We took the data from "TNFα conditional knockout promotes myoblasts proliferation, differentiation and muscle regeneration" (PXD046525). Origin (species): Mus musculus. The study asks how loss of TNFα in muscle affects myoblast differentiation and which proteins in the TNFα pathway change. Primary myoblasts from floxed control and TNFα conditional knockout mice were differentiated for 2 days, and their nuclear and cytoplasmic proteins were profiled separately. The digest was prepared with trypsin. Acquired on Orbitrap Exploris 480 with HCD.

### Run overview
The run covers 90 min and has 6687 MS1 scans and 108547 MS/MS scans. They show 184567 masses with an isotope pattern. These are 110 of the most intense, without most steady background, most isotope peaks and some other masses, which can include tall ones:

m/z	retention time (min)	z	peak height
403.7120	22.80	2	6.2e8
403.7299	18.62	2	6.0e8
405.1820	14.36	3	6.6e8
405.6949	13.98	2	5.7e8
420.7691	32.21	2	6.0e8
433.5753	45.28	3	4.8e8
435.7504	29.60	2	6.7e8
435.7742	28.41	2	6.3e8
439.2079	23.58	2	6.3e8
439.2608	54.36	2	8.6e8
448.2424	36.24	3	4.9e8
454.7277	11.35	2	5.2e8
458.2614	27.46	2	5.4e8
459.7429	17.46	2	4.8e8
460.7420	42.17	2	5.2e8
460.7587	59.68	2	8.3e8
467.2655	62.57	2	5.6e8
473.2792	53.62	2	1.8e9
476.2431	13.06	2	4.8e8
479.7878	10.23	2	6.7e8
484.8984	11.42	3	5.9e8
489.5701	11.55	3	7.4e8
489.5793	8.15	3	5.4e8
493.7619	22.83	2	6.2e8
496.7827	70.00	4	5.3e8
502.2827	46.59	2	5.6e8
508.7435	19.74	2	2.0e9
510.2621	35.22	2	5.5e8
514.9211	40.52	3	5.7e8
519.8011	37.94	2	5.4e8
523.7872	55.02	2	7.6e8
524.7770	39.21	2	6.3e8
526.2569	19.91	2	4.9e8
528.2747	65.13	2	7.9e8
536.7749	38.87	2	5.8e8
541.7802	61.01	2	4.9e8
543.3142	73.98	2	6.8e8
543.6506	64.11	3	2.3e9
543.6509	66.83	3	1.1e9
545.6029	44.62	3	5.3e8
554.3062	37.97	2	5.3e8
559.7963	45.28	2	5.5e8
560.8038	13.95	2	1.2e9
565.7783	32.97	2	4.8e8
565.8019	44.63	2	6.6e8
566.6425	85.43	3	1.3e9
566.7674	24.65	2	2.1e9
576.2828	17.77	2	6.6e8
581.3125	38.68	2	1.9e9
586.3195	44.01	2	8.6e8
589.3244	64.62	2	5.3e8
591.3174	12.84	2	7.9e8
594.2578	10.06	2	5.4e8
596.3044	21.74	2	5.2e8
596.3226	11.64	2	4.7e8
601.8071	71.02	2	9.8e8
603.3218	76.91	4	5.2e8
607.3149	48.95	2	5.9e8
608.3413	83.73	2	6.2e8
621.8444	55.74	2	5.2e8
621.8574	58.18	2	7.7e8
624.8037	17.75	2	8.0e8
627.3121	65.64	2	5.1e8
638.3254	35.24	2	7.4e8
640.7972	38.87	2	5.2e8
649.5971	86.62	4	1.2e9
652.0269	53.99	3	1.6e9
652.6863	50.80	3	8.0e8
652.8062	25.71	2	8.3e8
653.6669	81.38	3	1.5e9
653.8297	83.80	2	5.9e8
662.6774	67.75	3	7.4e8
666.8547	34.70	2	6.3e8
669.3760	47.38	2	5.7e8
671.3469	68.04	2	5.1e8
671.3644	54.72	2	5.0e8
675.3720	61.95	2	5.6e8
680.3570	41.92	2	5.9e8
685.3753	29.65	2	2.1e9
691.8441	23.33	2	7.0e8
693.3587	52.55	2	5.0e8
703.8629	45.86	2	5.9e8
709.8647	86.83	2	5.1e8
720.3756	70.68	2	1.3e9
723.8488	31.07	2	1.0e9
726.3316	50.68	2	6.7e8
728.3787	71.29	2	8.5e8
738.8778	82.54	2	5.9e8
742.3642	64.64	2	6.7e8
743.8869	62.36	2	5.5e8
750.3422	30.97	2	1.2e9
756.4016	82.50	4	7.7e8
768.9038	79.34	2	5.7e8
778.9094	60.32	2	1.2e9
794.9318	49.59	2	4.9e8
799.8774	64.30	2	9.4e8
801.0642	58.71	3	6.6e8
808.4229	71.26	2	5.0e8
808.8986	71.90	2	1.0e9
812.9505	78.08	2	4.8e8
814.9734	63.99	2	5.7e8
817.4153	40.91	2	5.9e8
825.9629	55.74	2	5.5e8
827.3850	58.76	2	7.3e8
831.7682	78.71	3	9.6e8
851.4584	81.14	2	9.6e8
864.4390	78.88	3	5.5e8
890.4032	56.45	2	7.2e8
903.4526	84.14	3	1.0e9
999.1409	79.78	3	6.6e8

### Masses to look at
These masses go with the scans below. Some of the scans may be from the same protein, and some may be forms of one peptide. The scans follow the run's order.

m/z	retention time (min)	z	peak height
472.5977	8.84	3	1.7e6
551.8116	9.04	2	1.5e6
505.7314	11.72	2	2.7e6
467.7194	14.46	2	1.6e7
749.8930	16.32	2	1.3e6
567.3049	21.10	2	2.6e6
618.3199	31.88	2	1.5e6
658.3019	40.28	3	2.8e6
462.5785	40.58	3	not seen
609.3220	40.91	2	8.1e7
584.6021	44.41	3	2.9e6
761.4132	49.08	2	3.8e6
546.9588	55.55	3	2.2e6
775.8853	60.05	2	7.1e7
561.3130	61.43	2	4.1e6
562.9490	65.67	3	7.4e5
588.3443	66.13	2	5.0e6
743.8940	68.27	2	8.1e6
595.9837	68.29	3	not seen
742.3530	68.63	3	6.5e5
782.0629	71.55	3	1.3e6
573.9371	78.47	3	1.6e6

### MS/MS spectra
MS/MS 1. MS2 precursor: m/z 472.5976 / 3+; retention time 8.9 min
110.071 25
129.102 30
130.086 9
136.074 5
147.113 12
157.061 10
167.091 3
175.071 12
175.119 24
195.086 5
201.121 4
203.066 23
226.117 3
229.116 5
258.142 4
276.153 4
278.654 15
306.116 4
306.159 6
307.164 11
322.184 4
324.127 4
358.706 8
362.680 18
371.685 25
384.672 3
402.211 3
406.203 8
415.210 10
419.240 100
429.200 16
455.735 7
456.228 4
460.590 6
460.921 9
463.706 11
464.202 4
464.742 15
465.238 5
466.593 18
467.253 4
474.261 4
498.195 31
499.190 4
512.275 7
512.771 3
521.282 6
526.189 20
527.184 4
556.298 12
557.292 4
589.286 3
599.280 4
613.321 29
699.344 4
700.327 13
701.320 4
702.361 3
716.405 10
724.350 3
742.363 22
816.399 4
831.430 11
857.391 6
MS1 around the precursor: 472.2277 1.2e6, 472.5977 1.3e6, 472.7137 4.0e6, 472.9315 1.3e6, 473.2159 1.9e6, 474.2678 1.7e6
Interpreted peaks:
147.11,y1+
276.15,y2+
415.21,b7++
464.74,b8++
521.28,b9++
129.10,y1-H2O+
130.09,y1-NH3+
258.14,y2-H2O+
406.20,b7-H2O++
455.74,b8-H2O++
456.23,b8-NH3++
512.28,b9-H2O++
512.77,b9-NH3++
466.59,parent-H2O+++
110.07,Imm-H
Top candidate: EHRPHTAVLVEK (0.90)
Protein: Tripartite motif-containing protein 26 (Trim26, Q99PN3)
Further peaks fit a co-eluting peptide: SDEGHPFR (2+), giving y1+ 175.12, b2+ 203.07, y3+ 419.24, b5+ 526.19, y4+ 556.30, y5+ 613.32, y6+ 742.36, y7+ 857.39

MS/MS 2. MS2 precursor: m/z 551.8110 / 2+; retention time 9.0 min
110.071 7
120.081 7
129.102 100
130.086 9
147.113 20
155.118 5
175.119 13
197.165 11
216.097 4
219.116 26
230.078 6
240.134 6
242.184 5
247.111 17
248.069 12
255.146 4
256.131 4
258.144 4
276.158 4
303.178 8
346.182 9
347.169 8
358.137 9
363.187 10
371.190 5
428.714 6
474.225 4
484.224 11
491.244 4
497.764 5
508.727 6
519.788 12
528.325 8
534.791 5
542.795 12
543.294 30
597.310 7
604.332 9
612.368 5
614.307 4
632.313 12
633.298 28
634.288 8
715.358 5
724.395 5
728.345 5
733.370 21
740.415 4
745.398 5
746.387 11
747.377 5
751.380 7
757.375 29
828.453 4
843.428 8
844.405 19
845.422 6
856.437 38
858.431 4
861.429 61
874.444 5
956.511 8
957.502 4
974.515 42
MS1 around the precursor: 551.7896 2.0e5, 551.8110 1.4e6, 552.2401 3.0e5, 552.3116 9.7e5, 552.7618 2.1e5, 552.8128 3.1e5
Interpreted peaks:
147.11,y1+
276.16,y2+
363.19,y3+
491.24,y4+
604.33,y5+
733.37,y6+
861.43,y7+
974.52,y8+
242.18,b2+
612.37,b5+
956.51,b8+
129.10,y1-H2O+
130.09,y1-NH3+
258.14,y2-H2O+
474.23,y4-NH3+
715.36,y6-H2O+
843.43,y7-H2O+
844.41,y7-NH3+
957.50,y8-NH3+
542.80,parent-H2O++
543.29,parent-NH3++
371.19,int. IQE
Top candidate: KIQELQSEK (0.99)
Protein: Rho-associated protein kinase 1 (Rock1, P70335)

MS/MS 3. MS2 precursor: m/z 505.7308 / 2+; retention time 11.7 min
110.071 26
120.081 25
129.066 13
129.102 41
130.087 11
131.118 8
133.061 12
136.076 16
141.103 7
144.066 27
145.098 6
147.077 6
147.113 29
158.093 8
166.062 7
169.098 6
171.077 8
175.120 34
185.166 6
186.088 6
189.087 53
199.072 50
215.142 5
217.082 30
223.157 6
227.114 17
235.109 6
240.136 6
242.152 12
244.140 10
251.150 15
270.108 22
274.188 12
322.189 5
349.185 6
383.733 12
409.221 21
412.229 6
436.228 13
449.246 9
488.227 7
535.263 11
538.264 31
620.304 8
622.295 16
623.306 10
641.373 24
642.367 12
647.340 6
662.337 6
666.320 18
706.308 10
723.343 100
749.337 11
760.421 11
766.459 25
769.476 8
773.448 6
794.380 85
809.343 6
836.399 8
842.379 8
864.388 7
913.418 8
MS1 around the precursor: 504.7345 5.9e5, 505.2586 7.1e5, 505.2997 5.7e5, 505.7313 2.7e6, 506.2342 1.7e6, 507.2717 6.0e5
Interpreted peaks:
175.12,y1+
322.19,y2+
409.22,y3+
538.26,y4+
666.32,y5+
723.34,y6+
794.38,y7+
217.08,b2+
158.09,y1-NH3+
706.31,y6-NH3+
199.07,b2-H2O+
270.11,b3-H2O+
189.09,a2+
129.07,int. AG
186.09,int. GQ
235.11,int. SF
120.08,Imm-F
Top candidate: DTAGQESFR (0.99)
Protein: Ras-related protein Rab-2A (Rab2a, P53994) (or a close relative)

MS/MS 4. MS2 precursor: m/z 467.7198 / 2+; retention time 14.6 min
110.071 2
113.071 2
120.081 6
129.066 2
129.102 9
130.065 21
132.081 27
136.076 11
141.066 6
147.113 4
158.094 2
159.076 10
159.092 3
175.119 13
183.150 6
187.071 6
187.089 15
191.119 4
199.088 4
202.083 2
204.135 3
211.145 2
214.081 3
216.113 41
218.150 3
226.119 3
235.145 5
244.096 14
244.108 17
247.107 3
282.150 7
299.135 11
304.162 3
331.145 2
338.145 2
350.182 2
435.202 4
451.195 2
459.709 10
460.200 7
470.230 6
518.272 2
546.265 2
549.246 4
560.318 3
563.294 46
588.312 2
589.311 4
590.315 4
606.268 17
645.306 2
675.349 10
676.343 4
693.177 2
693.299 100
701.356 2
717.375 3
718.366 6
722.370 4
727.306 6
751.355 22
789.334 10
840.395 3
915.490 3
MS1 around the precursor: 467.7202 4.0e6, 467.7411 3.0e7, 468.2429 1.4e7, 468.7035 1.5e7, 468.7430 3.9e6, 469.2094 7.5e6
Interpreted peaks:
175.12,y1+
304.16,y2+
435.20,y3+
693.30,y5+
158.09,y1-NH3+
338.15,y5-H2O++
789.33,y6-NH3+
Top candidate: QIEEMER (0.30)
Protein: Mitotic checkpoint serine/threonine-protein kinase BUB1 beta (Bub1b, Q9Z1S0), if the peptide is right

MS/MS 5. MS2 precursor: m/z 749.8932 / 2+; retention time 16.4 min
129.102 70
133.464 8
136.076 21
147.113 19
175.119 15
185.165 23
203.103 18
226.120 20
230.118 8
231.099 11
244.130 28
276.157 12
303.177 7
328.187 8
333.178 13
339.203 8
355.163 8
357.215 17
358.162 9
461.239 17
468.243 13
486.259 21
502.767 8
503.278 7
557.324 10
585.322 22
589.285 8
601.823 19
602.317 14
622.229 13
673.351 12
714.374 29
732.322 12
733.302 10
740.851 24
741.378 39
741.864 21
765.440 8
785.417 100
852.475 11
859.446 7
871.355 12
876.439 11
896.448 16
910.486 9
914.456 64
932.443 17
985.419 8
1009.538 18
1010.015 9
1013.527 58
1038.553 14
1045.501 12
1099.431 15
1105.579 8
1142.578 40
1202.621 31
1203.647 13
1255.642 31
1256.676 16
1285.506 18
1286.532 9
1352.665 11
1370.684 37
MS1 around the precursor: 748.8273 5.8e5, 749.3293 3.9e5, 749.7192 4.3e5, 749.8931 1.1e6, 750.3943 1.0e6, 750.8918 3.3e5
Interpreted peaks:
147.11,y1+
276.16,y2+
333.18,y3+
461.24,y4+
589.29,y5+
785.42,y7+
914.46,y8+
1013.53,y9+
1142.58,y10+
1255.64,y11+
1370.68,y12+
244.13,b2+
357.22,b3+
486.26,b4+
585.32,b5+
714.37,b6+
910.49,b8+
1038.55,b9+
1352.67,b12+
129.10,y1-H2O+
896.45,y8-H2O+
226.12,b2-H2O+
339.20,b3-H2O+
468.24,b4-H2O+
741.38,parent-NH3++
358.16,int. DIE
Top candidate: KDIEVEPVQQGEK (0.99)
Protein: Rho-associated protein kinase 1 (Rock1, P70335)

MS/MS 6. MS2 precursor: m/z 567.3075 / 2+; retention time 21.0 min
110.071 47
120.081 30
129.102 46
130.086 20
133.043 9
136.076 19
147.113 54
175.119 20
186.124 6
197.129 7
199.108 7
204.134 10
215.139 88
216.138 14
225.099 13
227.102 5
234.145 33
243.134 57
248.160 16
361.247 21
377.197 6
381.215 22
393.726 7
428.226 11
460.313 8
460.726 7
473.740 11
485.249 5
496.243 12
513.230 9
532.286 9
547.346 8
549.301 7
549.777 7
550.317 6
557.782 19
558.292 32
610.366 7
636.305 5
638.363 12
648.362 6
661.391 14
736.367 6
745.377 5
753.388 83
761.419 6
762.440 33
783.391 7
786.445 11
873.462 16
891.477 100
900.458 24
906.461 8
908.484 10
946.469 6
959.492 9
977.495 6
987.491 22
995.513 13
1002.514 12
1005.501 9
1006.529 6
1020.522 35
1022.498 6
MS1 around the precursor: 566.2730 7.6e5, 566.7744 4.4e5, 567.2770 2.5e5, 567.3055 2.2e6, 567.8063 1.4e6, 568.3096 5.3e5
Interpreted peaks:
147.11,y1+
248.16,y2+
361.25,y3+
460.31,y4+
547.35,y5+
661.39,y6+
762.44,y7+
891.48,y8+
1020.52,y9+
243.13,b2+
987.49,b9+
129.10,y1-H2O+
130.09,y1-NH3+
873.46,y8-H2O+
1002.51,y9-H2O+
215.14,a2+
558.29,parent-H2O++
Top candidate: LEETNSVLTK (0.99)
Protein: Rho-associated protein kinase 1 (Rock1, P70335)

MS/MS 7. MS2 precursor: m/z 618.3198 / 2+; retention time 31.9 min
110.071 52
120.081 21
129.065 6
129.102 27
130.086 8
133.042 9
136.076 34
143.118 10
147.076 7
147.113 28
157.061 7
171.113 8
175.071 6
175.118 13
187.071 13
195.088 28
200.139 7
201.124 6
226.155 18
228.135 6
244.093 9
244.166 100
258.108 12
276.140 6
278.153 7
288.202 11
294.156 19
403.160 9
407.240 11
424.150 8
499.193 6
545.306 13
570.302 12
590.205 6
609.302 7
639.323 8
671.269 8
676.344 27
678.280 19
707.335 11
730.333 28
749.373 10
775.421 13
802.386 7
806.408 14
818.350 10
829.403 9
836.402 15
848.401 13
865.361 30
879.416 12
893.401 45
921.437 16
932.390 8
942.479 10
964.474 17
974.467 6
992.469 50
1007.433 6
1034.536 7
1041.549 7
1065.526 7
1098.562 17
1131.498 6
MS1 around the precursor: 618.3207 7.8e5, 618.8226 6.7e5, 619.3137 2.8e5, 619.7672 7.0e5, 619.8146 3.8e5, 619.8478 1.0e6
Interpreted peaks:
147.11,y1+
244.17,y2+
829.40,y6+
942.48,y7+
1041.55,y8+
1098.56,y9+
195.09,b2+
294.16,b3+
407.24,b4+
570.30,b5+
730.33,b6+
893.40,b7+
992.47,b8+
129.10,y1-H2O+
130.09,y1-NH3+
226.16,y2-H2O+
276.14,b3-H2O+
974.47,b8-H2O+
964.47,a8+
609.30,parent-H2O++
110.07,Imm-H
133.04,Imm-C(cam)
136.08,Imm-Y
Top candidate: HGVIYC[Carbamidomethyl]YVPK (0.99)
Protein: Carbohydrate sulfotransferase 12 (Chst12, Q99LL3)

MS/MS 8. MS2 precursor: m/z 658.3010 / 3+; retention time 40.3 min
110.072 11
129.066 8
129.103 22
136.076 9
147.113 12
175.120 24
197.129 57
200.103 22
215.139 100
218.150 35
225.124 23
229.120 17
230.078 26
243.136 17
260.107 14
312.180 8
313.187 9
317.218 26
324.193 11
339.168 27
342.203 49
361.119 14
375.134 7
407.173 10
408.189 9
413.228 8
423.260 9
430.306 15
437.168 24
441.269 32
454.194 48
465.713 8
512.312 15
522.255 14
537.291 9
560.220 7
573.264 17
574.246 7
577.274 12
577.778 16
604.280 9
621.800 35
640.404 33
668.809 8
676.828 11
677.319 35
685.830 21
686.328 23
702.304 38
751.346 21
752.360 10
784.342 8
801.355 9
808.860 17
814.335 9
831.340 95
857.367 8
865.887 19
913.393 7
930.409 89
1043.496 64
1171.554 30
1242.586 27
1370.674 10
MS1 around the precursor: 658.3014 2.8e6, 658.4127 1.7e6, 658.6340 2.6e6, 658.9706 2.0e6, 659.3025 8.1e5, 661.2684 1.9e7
Interpreted peaks:
175.12,y1+
312.18,y2+
413.23,y3+
573.26,y4+
702.30,y5+
831.34,y6+
465.71,y7++
522.26,y8++
1171.55,y9+
1242.59,y10+
621.80,y10++
1370.67,y11+
685.83,y11++
751.35,y12++
808.86,y13++
865.89,y14++
243.14,b2+
930.41,b8+
1043.50,b9+
814.34,y6-NH3+
407.17,y6-H2O++
913.39,y7-NH3+
577.27,y9-H2O++
577.78,y9-NH3++
676.83,y11-H2O++
677.32,y11-NH3++
857.37,y14-NH3++
225.12,b2-H2O+
339.17,b3-H2O+
454.19,b4-H2O+
784.34,b7-H2O+
215.14,a2+
200.10,int. QA
229.12,int. VE
230.08,int. ND
260.11,int. MQ
313.19,int. AQL
324.19,int. LVE-H2O
342.20,int. LVE
361.12,int. NDM
375.13,int. DMQ
110.07,Imm-H
686.33,y11++ iso1
Top candidate: ELNDMQAQLVEEC[Carbamidomethyl]THR (0.99)
Protein: Rho-associated protein kinase 1 (Rock1, P70335)

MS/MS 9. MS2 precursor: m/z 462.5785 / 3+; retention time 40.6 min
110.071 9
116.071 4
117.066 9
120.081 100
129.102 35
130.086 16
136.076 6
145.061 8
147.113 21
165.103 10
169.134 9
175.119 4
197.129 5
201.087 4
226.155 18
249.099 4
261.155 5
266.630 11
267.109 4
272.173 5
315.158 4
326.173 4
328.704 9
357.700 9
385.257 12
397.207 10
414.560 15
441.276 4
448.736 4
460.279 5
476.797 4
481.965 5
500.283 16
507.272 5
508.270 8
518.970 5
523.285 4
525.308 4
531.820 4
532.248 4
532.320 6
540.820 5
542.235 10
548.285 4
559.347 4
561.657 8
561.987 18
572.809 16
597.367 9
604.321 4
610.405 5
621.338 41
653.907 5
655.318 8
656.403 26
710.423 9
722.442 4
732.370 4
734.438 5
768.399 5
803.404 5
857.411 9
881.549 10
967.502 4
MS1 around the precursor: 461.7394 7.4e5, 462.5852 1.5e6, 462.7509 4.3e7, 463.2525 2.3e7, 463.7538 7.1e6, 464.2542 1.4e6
Interpreted peaks:
175.12,y1+
272.17,y2+
385.26,y3+
500.28,y4+
710.42,y6+
572.81,y9++
621.34,y10++
414.56,y10+++
145.06,b2+
117.07,a2+
136.08,Imm-Y
Top candidate: GSPYRDPLDIPR (0.99)
Protein: Carbohydrate sulfotransferase 12 (Chst12, Q99LL3)
Further peaks fit a co-eluting peptide: FQEHIIQAPKPVEAIK (4+), giving y1+ 147.11, y4+ 460.28, b4+ 542.24, y5+ 559.35, b5+ 655.32, y6+ 656.40, y8+ 881.55, b8+ 967.50

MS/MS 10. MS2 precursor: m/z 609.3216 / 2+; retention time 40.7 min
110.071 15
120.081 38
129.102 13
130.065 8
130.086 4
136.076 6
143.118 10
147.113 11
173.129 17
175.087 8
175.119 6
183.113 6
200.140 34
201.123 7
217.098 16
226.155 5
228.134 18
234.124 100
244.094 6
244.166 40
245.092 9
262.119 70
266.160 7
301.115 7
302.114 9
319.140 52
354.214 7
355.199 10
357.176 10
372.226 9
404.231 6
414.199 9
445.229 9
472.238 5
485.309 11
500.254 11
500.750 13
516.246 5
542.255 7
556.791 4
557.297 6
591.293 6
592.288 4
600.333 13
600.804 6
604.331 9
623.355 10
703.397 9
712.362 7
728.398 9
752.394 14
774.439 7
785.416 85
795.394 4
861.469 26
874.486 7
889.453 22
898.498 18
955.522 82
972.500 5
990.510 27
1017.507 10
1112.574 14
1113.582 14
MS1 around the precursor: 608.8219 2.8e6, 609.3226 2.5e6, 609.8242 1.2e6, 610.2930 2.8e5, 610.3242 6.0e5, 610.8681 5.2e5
Interpreted peaks:
147.11,y1+
604.33,y5+
703.40,y6+
774.44,y7+
861.47,y8+
990.51,y9+
228.13,b2+
357.18,b3+
129.10,y1-H2O+
130.09,y1-NH3+
972.50,y9-H2O+
200.14,a2+
600.80,parent-NH3++
Top candidate: NLESAVSQIEK (0.95)
Protein: Rho-associated protein kinase 1 (Rock1, P70335)
Further peaks fit a co-eluting peptide: NFGIGQDIQPK (2+), giving y2+ 244.17, b2+ 262.12, b3+ 319.14, y3+ 372.23, y4+ 485.31, y5+ 600.33, y6+ 728.40, y7+ 785.42, y8+ 898.50, y9+ 955.52

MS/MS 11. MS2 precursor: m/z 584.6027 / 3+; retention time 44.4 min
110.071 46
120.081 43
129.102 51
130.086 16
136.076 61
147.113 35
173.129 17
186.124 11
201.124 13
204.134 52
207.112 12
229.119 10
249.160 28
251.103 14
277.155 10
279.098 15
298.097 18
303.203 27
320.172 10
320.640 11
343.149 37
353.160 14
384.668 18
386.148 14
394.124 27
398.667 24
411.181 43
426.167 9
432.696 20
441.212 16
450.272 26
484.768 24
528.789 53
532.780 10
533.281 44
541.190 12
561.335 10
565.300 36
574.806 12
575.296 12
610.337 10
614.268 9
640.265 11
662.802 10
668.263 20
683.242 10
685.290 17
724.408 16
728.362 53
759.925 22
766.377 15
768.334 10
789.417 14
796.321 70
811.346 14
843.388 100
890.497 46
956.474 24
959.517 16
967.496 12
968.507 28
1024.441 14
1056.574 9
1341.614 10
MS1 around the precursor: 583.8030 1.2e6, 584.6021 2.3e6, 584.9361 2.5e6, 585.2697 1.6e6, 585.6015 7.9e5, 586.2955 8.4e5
Interpreted peaks:
147.11,y1+
204.13,y2+
303.20,y3+
450.27,y4+
565.30,y5+
728.36,y6+
843.39,y7+
956.47,y8+
1341.61,y11+
411.18,b3+
668.26,b5+
796.32,b6+
398.67,b6++
1024.44,b8+
129.10,y1-H2O+
130.09,y1-NH3+
186.12,y2-H2O+
614.27,y10-NH3++
662.80,y11-NH3++
811.35,y13-NH3++
640.27,a5+
768.33,a6+
201.12,int. ID-CO
229.12,int. ID
251.10,int. DY-CO
279.10,int. DY
298.10,int. C[Carbamidomethyl]H
386.15,int. PC[Carbamidomethyl]Q
394.12,int. DYD
426.17,int. YDF
541.19,int. DYDF
110.07,Imm-H
120.08,Imm-F
136.08,Imm-Y
Top candidate: LC[Carbamidomethyl]HPC[Carbamidomethyl]QIDYDFVGK (0.99)
Protein: Carbohydrate sulfotransferase 12 (Chst12, Q99LL3)

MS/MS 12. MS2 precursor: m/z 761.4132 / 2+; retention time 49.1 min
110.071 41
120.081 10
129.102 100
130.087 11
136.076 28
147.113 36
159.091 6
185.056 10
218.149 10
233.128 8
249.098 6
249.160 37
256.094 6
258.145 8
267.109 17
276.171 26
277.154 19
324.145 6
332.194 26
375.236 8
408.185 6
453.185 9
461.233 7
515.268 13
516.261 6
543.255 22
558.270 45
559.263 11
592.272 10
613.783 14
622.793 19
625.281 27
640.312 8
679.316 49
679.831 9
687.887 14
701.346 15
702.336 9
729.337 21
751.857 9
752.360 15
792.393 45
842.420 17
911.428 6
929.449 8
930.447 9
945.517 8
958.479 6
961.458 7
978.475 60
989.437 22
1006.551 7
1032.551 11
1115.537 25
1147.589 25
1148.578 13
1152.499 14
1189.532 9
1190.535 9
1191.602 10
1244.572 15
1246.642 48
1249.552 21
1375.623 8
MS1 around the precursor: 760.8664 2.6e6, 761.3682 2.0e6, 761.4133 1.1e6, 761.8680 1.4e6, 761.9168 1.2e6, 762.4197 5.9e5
Interpreted peaks:
147.11,y1+
218.15,y2+
945.52,y9+
1032.55,y10+
1147.59,y11+
1246.64,y12+
687.89,y13++
276.17,b2+
375.24,b3+
1191.60,b11+
129.10,y1-H2O+
130.09,y1-NH3+
120.08,Imm-F
Top candidate: FKVDSSGEIVELAK (0.99)
Protein: MYG1 exonuclease (Myg1, Q9JK81)
Further peaks fit a co-eluting peptide: YLEHWLSMEGQK (2+), giving b2+ 277.15, y3+ 332.19, y4+ 461.23, b4+ 543.26, y5+ 592.27, b5+ 729.34, y7+ 792.39, b6+ 842.42, b7+ 929.45, y8+ 978.48, b9+ 1189.53, y10+ 1244.57

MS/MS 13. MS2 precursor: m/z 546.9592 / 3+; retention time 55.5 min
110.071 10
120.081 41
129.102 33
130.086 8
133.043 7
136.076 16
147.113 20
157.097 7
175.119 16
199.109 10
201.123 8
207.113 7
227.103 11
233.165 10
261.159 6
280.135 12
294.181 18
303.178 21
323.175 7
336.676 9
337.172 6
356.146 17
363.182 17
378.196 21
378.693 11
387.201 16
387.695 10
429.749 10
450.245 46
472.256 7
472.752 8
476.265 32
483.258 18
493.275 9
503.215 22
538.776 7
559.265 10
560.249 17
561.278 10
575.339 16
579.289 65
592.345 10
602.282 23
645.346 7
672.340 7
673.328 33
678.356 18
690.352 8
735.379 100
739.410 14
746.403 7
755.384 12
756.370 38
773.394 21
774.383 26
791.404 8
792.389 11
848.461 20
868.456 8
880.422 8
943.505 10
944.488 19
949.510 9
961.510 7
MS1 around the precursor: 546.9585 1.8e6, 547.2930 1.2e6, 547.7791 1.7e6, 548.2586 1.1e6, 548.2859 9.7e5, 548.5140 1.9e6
Interpreted peaks:
175.12,y1+
303.18,y3+
450.25,y4+
579.29,y5+
678.36,y6+
735.38,y7+
848.46,y8+
949.51,y9+
690.35,b6+
791.40,b7+
961.51,b9+
561.28,y5-H2O+
559.27,b5-H2O+
560.25,b5-NH3+
280.14,b5-H2O++
672.34,b6-H2O+
673.33,b6-NH3+
336.68,b6-H2O++
337.17,b6-NH3++
773.39,b7-H2O+
774.38,b7-NH3+
387.20,b7-H2O++
387.70,b7-NH3++
943.51,b9-H2O+
944.49,b9-NH3+
472.26,b9-H2O++
129.10,int. GV-CO
157.10,int. GV
110.07,Imm-H
120.08,Imm-F
Top candidate: QPVHDLTIGVEFGAR (0.99)
Protein: Ras-related protein Rab-2A (Rab2a, P53994) (or a close relative)

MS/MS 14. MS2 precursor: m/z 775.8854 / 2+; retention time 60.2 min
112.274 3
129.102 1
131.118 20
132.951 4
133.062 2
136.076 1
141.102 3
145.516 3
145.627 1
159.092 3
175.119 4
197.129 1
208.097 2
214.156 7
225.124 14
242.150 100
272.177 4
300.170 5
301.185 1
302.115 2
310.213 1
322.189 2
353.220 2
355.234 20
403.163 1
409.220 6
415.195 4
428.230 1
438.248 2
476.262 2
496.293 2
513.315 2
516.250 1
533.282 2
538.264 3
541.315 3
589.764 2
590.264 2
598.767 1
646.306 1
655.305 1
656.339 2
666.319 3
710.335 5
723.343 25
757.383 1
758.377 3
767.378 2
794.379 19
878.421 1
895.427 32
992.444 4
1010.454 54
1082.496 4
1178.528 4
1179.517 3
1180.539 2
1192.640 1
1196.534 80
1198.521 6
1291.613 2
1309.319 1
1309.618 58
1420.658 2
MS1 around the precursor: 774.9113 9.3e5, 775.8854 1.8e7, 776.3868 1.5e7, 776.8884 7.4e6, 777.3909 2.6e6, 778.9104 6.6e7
Compared with scan 3, the neutral mass is about 540.31 Da heavier. Recurring here: that scan's y1+, y2+, y3+, y4+, y5+, y6+ and y7+. Shifted by that mass: scan 3's b2+ to 757.38 (b6+ here).
Interpreted peaks:
175.12,y1+
322.19,y2+
409.22,y3+
538.26,y4+
666.32,y5+
723.34,y6+
794.38,y7+
895.43,y8+
1010.45,y9+
1196.53,y10+
598.77,y10++
1309.62,y11+
242.15,b2+
355.23,b3+
541.32,b4+
656.34,b5+
757.38,b6+
992.44,y9-H2O+
1178.53,y10-H2O+
1179.52,y10-NH3+
589.76,y10-H2O++
1291.61,y11-H2O+
646.31,y11-H2O++
1420.66,y12-NH3+
710.34,y12-H2O++
225.12,b2-NH3+
214.16,a2+
513.32,a4+
767.38,parent-NH3++
272.18,int. IW-CO
300.17,int. IW
302.12,int. WD
403.16,int. WDT
415.20,int. IWD
428.23,int. QIW
159.09,Imm-W
590.26,y10-H2O++ iso1
Top candidate: LQIWDTAGQESFR (0.99)
Protein: Ras-related protein Rab-2A (Rab2a, P53994) (or a close relative)

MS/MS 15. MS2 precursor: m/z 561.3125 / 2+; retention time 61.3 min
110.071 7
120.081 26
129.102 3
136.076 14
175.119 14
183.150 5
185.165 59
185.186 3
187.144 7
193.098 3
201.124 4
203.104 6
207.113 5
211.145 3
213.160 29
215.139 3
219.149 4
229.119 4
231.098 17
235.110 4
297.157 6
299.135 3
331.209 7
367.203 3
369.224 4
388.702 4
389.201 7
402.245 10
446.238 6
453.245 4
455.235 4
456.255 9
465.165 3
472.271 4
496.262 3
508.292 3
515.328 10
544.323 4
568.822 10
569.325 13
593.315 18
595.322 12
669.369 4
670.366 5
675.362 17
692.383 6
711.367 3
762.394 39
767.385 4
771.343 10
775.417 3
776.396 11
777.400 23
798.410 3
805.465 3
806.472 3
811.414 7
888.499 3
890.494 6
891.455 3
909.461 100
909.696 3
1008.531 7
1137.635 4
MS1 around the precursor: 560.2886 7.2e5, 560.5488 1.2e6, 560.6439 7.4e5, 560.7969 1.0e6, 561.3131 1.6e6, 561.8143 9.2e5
Interpreted peaks:
175.12,y1+
331.21,y3+
402.25,y4+
515.33,y5+
675.36,y6+
762.39,y7+
909.46,y8+
455.24,y8++
1008.53,y9+
213.16,b2+
891.46,y8-H2O+
185.17,a2+
207.11,int. FS-CO
235.11,int. FS
120.08,Imm-F
Top candidate: LVFSC[Carbamidomethyl]LAGVR (0.99)
Protein: Thiosulfate sulfurtransferase/rhodanese-like domain-containing protein 3 (Tstd3, Q9D0B5)
Further peaks fit a co-eluting peptide: LDGYELPNSLPPHLVPPSHR (4+), giving b2+ 229.12, y4+ 496.26, y5+ 593.32, y6+ 692.38, y7+ 805.47

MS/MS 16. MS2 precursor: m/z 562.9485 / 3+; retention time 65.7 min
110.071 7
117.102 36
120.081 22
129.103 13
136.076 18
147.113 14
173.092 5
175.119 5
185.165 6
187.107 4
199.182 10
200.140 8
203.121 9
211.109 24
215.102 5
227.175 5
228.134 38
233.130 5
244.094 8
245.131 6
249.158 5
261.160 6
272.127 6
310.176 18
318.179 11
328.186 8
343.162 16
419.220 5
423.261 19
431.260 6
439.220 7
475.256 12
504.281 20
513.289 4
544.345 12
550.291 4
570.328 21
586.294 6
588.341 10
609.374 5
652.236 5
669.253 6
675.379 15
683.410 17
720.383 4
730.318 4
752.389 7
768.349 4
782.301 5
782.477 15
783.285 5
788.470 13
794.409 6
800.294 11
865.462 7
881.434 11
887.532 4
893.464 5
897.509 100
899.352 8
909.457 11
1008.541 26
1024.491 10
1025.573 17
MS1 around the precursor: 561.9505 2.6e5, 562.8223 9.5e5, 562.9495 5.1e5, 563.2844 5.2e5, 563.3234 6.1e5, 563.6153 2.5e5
Interpreted peaks:
147.11,y1+
261.16,y2+
318.18,y3+
431.26,y4+
544.35,y5+
675.38,y6+
788.47,y7+
887.53,y8+
669.25,b6+
800.29,b7+
899.35,b8+
129.10,y1-H2O+
652.24,b6-NH3+
782.30,b7-H2O+
783.29,b7-NH3+
110.07,Imm-H
Top candidate: QHSN[Deamidated]SNMVIMLIGNK (0.55) or QHSNSN[Deamidated]MVIMLIGNK (0.40) or Q[Deamidated]HSNSNMVIMLIGNK (0.05)
Localization is not certain.
Protein: Ras-related protein Rab-2A (Rab2a, P53994)

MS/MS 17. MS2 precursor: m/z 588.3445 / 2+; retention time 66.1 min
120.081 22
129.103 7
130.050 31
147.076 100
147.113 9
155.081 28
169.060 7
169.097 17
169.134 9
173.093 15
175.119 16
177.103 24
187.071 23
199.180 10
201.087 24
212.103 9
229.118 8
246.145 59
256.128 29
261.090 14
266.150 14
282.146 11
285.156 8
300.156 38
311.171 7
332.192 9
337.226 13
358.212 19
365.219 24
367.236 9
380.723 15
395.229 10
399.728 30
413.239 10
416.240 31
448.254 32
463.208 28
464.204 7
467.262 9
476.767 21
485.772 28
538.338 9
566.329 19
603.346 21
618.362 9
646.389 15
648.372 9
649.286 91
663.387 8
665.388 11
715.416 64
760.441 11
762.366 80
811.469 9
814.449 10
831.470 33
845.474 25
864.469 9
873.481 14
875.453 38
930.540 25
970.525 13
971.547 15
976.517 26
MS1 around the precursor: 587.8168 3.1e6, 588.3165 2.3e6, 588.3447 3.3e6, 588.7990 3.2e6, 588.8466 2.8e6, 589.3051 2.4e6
Interpreted peaks:
147.08,y1+
246.15,y2+
811.47,y8+
169.10,b2+
266.15,b3+
365.22,b4+
646.39,b7+
760.44,b8+
831.47,b9+
930.54,b10+
130.05,y1-NH3+
229.12,y2-NH3+
814.45,b9-NH3+
337.23,a4+
285.16,int. NAV
467.26,int. PLANA
566.33,int. PLANAV
Top candidate: PAPVPLANAVVQ (0.99)
Protein: MYG1 exonuclease (Myg1, Q9JK81)

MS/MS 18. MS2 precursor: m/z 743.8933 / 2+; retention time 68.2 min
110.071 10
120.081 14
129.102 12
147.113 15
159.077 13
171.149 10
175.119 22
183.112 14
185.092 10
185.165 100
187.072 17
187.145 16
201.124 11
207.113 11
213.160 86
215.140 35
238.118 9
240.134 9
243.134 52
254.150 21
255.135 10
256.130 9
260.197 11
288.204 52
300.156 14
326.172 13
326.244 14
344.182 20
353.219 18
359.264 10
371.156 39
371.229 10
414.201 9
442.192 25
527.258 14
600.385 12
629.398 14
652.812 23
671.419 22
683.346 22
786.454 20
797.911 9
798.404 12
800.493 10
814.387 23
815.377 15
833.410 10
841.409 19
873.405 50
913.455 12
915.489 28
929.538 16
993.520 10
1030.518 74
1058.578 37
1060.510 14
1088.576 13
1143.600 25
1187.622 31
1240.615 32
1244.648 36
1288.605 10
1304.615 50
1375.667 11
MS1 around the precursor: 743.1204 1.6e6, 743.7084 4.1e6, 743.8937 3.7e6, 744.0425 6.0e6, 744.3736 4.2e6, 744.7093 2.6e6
Interpreted peaks:
175.12,y1+
288.20,y2+
600.39,y5+
671.42,y6+
786.45,y7+
915.49,y8+
1030.52,y9+
1143.60,y10+
1244.65,y11+
243.13,b2+
344.18,b3+
326.17,b3-H2O+
215.14,a2+
Top candidate: LETLDEDAAQLLR (0.99)
Protein: Carbohydrate sulfotransferase 12 (Chst12, Q99LL3)

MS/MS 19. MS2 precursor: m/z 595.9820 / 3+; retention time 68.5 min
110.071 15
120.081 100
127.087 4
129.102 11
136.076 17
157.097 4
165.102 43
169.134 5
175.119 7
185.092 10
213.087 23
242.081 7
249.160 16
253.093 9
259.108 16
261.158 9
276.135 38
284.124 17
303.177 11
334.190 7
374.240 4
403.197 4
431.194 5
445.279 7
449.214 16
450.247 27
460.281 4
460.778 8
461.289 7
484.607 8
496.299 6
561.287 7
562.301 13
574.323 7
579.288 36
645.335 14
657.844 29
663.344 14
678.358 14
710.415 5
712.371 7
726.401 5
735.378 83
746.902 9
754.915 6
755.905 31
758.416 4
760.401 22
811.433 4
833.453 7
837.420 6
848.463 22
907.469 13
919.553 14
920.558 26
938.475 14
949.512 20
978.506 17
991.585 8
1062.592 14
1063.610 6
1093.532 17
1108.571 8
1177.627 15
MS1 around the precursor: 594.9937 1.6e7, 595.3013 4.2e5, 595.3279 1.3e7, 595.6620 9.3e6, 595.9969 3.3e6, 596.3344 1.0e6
Compared with scan 13, the neutral mass is about 147.07 Da heavier. The peaks in common include scan 13's y1+, y3+, y4+, y5+, y6+, y7+, y8+ and y9+. Moved by the same mass: that scan's b6+ to 837.42 (b7+ here), b7+ to 938.48 (b8+ here), b9+ to 1108.57 (b10+ here).
Interpreted peaks:
175.12,y1+
303.18,y3+
450.25,y4+
579.29,y5+
678.36,y6+
735.38,y7+
848.46,y8+
949.51,y9+
1062.59,y10+
1177.63,y11+
657.84,y12++
755.91,y14++
276.14,b2+
837.42,b7+
938.48,b8+
1108.57,b10+
746.90,y14-H2O++
259.11,b2-NH3+
129.10,int. GV-CO
157.10,int. GV
253.09,int. HD
334.19,int. PVH
449.21,int. PVHD
562.30,int. PVHDL
663.34,int. PVHDLT
110.07,Imm-H
120.08,Imm-F
Top candidate: FQPVHDLTIGVEFGAR (0.99)
Protein: Ras-related protein Rab-2A (Rab2a, P53994) (or a close relative)

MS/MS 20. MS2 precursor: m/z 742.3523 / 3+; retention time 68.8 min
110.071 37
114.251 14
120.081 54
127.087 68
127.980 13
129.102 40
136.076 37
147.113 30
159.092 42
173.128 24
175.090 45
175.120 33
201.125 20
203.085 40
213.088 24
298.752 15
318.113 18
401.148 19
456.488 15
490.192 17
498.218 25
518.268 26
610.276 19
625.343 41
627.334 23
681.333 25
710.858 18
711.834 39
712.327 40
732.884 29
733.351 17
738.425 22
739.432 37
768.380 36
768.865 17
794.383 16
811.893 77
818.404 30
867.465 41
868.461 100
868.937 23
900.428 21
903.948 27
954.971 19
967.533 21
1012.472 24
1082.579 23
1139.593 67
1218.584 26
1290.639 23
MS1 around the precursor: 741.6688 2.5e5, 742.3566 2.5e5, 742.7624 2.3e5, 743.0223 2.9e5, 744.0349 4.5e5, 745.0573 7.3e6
Interpreted peaks:
147.11,y1+
518.27,y5+
681.33,y6+
818.40,y7+
1218.58,y11+
711.83,y13++
768.38,y14++
811.89,y15++
903.95,y17++
203.09,b2+
318.11,b3+
490.19,b5+
129.10,y1-H2O+
401.15,b4-H2O+
175.09,a2+
173.13,int. IS-CO
201.13,int. IS
110.07,Imm-H
120.08,Imm-F
136.08,Imm-Y
159.09,Imm-W
Top candidate: AMDTAISLGFNSAQHYAGGWK (0.99)
Protein: Thiosulfate sulfurtransferase/rhodanese-like domain-containing protein 3 (Tstd3, Q9D0B5)

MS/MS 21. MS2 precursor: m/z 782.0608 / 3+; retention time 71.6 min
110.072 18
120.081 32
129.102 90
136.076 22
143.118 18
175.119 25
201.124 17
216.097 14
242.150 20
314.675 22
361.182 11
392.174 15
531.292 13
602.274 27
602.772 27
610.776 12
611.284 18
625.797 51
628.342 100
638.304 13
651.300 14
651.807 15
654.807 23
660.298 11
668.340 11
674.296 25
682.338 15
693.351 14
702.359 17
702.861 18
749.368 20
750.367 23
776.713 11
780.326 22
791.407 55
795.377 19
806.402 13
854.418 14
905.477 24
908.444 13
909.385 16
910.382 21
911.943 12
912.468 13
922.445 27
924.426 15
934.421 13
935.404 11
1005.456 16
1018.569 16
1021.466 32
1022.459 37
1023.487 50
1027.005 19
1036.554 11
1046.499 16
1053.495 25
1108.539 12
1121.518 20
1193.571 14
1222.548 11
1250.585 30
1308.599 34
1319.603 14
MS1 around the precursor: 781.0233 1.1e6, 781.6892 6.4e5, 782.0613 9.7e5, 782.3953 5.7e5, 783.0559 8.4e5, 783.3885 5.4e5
Interpreted peaks:
791.41,y6+
922.45,y7+
1023.49,y8+
1308.60,y11+
654.81,y11++
911.94,y15++
1027.01,y17++
1108.54,y18++
795.38,b6+
1036.55,b8+
129.10,y1-H2O+
660.30,y5-H2O+
1005.46,y8-H2O+
1018.57,b8-H2O+
702.86,b12-H2O++
136.08,Imm-Y
Top candidate: KYVMSWIKPGMTMIEIC[Carbamidomethyl]EK (0.90)
Protein: Methionine aminopeptidase 2 (Metap2, O08663)

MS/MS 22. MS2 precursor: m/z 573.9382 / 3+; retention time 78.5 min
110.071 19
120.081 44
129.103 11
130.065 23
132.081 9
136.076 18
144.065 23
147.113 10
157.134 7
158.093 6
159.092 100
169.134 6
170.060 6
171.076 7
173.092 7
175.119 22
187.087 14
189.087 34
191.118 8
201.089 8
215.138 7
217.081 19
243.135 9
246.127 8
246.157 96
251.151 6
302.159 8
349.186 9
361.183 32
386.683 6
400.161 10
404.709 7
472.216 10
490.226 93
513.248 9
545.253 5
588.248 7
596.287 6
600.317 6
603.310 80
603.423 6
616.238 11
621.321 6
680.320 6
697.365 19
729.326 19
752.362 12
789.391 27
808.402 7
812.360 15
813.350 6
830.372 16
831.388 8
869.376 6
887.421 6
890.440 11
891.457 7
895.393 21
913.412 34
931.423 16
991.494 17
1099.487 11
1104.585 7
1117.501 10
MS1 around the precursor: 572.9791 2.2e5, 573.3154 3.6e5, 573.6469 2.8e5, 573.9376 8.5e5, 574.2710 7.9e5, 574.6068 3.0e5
Interpreted peaks:
175.12,y1+
246.16,y2+
361.18,y3+
490.23,y4+
603.31,y5+
302.16,y5++
789.39,y6+
890.44,y7+
991.49,y8+
1104.59,y9+
621.32,y10++
752.36,y12++
217.08,b2+
616.24,b5+
729.33,b6+
830.37,b7+
931.42,b8+
1117.50,b9+
680.32,b11++
158.09,y1-NH3+
472.22,y4-H2O+
386.68,y6-NH3++
812.36,b7-H2O+
813.35,b7-NH3+
913.41,b8-H2O+
1099.49,b9-H2O+
189.09,a2+
215.14,int. LT
243.14,int. LE
251.15,int. HL
400.16,int. FN[Deamidated]H
513.25,int. FN[Deamidated]HL
110.07,Imm-H
120.08,Imm-F
159.09,Imm-W
Top candidate: DTFN[Deamidated]HLTTWLEDAR (0.98)
Protein: Ras-related protein Rab-2A (Rab2a, P53994)

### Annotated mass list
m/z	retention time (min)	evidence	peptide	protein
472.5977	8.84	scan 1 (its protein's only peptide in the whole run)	EHRPHTAVLVEK	Trim26 (rests on one peptide)
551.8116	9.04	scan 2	KIQELQSEK	Rock1
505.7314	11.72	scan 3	DTAGQESFR	Rab2a (or a close relative)
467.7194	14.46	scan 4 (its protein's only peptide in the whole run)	QIEEMER (only a guess)	Bub1b, if the peptide is right (rests on one peptide)
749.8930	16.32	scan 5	KDIEVEPVQQGEK	Rock1
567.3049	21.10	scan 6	LEETNSVLTK	Rock1
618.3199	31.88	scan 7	HGVIYC[Carbamidomethyl]YVPK	Chst12
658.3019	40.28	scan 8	ELNDMQAQLVEEC[Carbamidomethyl]THR	Rock1
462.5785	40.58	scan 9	GSPYRDPLDIPR	Chst12
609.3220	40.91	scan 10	NLESAVSQIEK	Rock1
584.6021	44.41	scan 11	LC[Carbamidomethyl]HPC[Carbamidomethyl]QIDYDFVGK	Chst12
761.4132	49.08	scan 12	FKVDSSGEIVELAK	Myg1
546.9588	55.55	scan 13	QPVHDLTIGVEFGAR	Rab2a (or a close relative)
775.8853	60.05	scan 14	LQIWDTAGQESFR	Rab2a (or a close relative)
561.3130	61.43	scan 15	LVFSC[Carbamidomethyl]LAGVR	Tstd3
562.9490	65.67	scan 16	QHSN[Deamidated]SNMVIMLIGNK (site uncertain)	Rab2a
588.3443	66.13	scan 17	PAPVPLANAVVQ	Myg1
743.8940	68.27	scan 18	LETLDEDAAQLLR	Chst12
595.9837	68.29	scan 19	FQPVHDLTIGVEFGAR	Rab2a (or a close relative)
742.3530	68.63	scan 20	AMDTAISLGFNSAQHYAGGWK	Tstd3
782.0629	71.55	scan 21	KYVMSWIKPGMTMIEIC[Carbamidomethyl]EK	Metap2
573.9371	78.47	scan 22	DTFN[Deamidated]HLTTWLEDAR	Rab2a

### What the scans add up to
- Scans 2, 5, 6, 8 and 10: 5 peptides of Rho-associated protein kinase 1 (Rock1, P70335). These scans cover residues 476-486, 877-885, 941-950, 1058-1073 and 1208-1220 of its 1354 residues.
- Scans 3, 13, 14, 16, 19 and 22: 6 peptides of Ras-related protein Rab-2A (Rab2a, P53994). These scans cover residues 31-46, 57-69 and 92-120 of its 212 residues. 4 of the peptides could also come from a close relative.
- Scans 7, 9, 11 and 18: 4 peptides of Carbohydrate sulfotransferase 12 (Chst12, Q99LL3). These scans cover residues 168-177, 198-209 and 333-359 of its 419 residues.
- Scans 12 and 17: 2 peptides of MYG1 exonuclease (Myg1, Q9JK81). These scans cover residues 253-266 and 369-380 of its 380 residues.
- Scans 15 and 20: 2 peptides of Thiosulfate sulfurtransferase/rhodanese-like domain-containing protein 3 (Tstd3, Q9D0B5). These scans cover residues 110-119 and 123-143 of its 157 residues.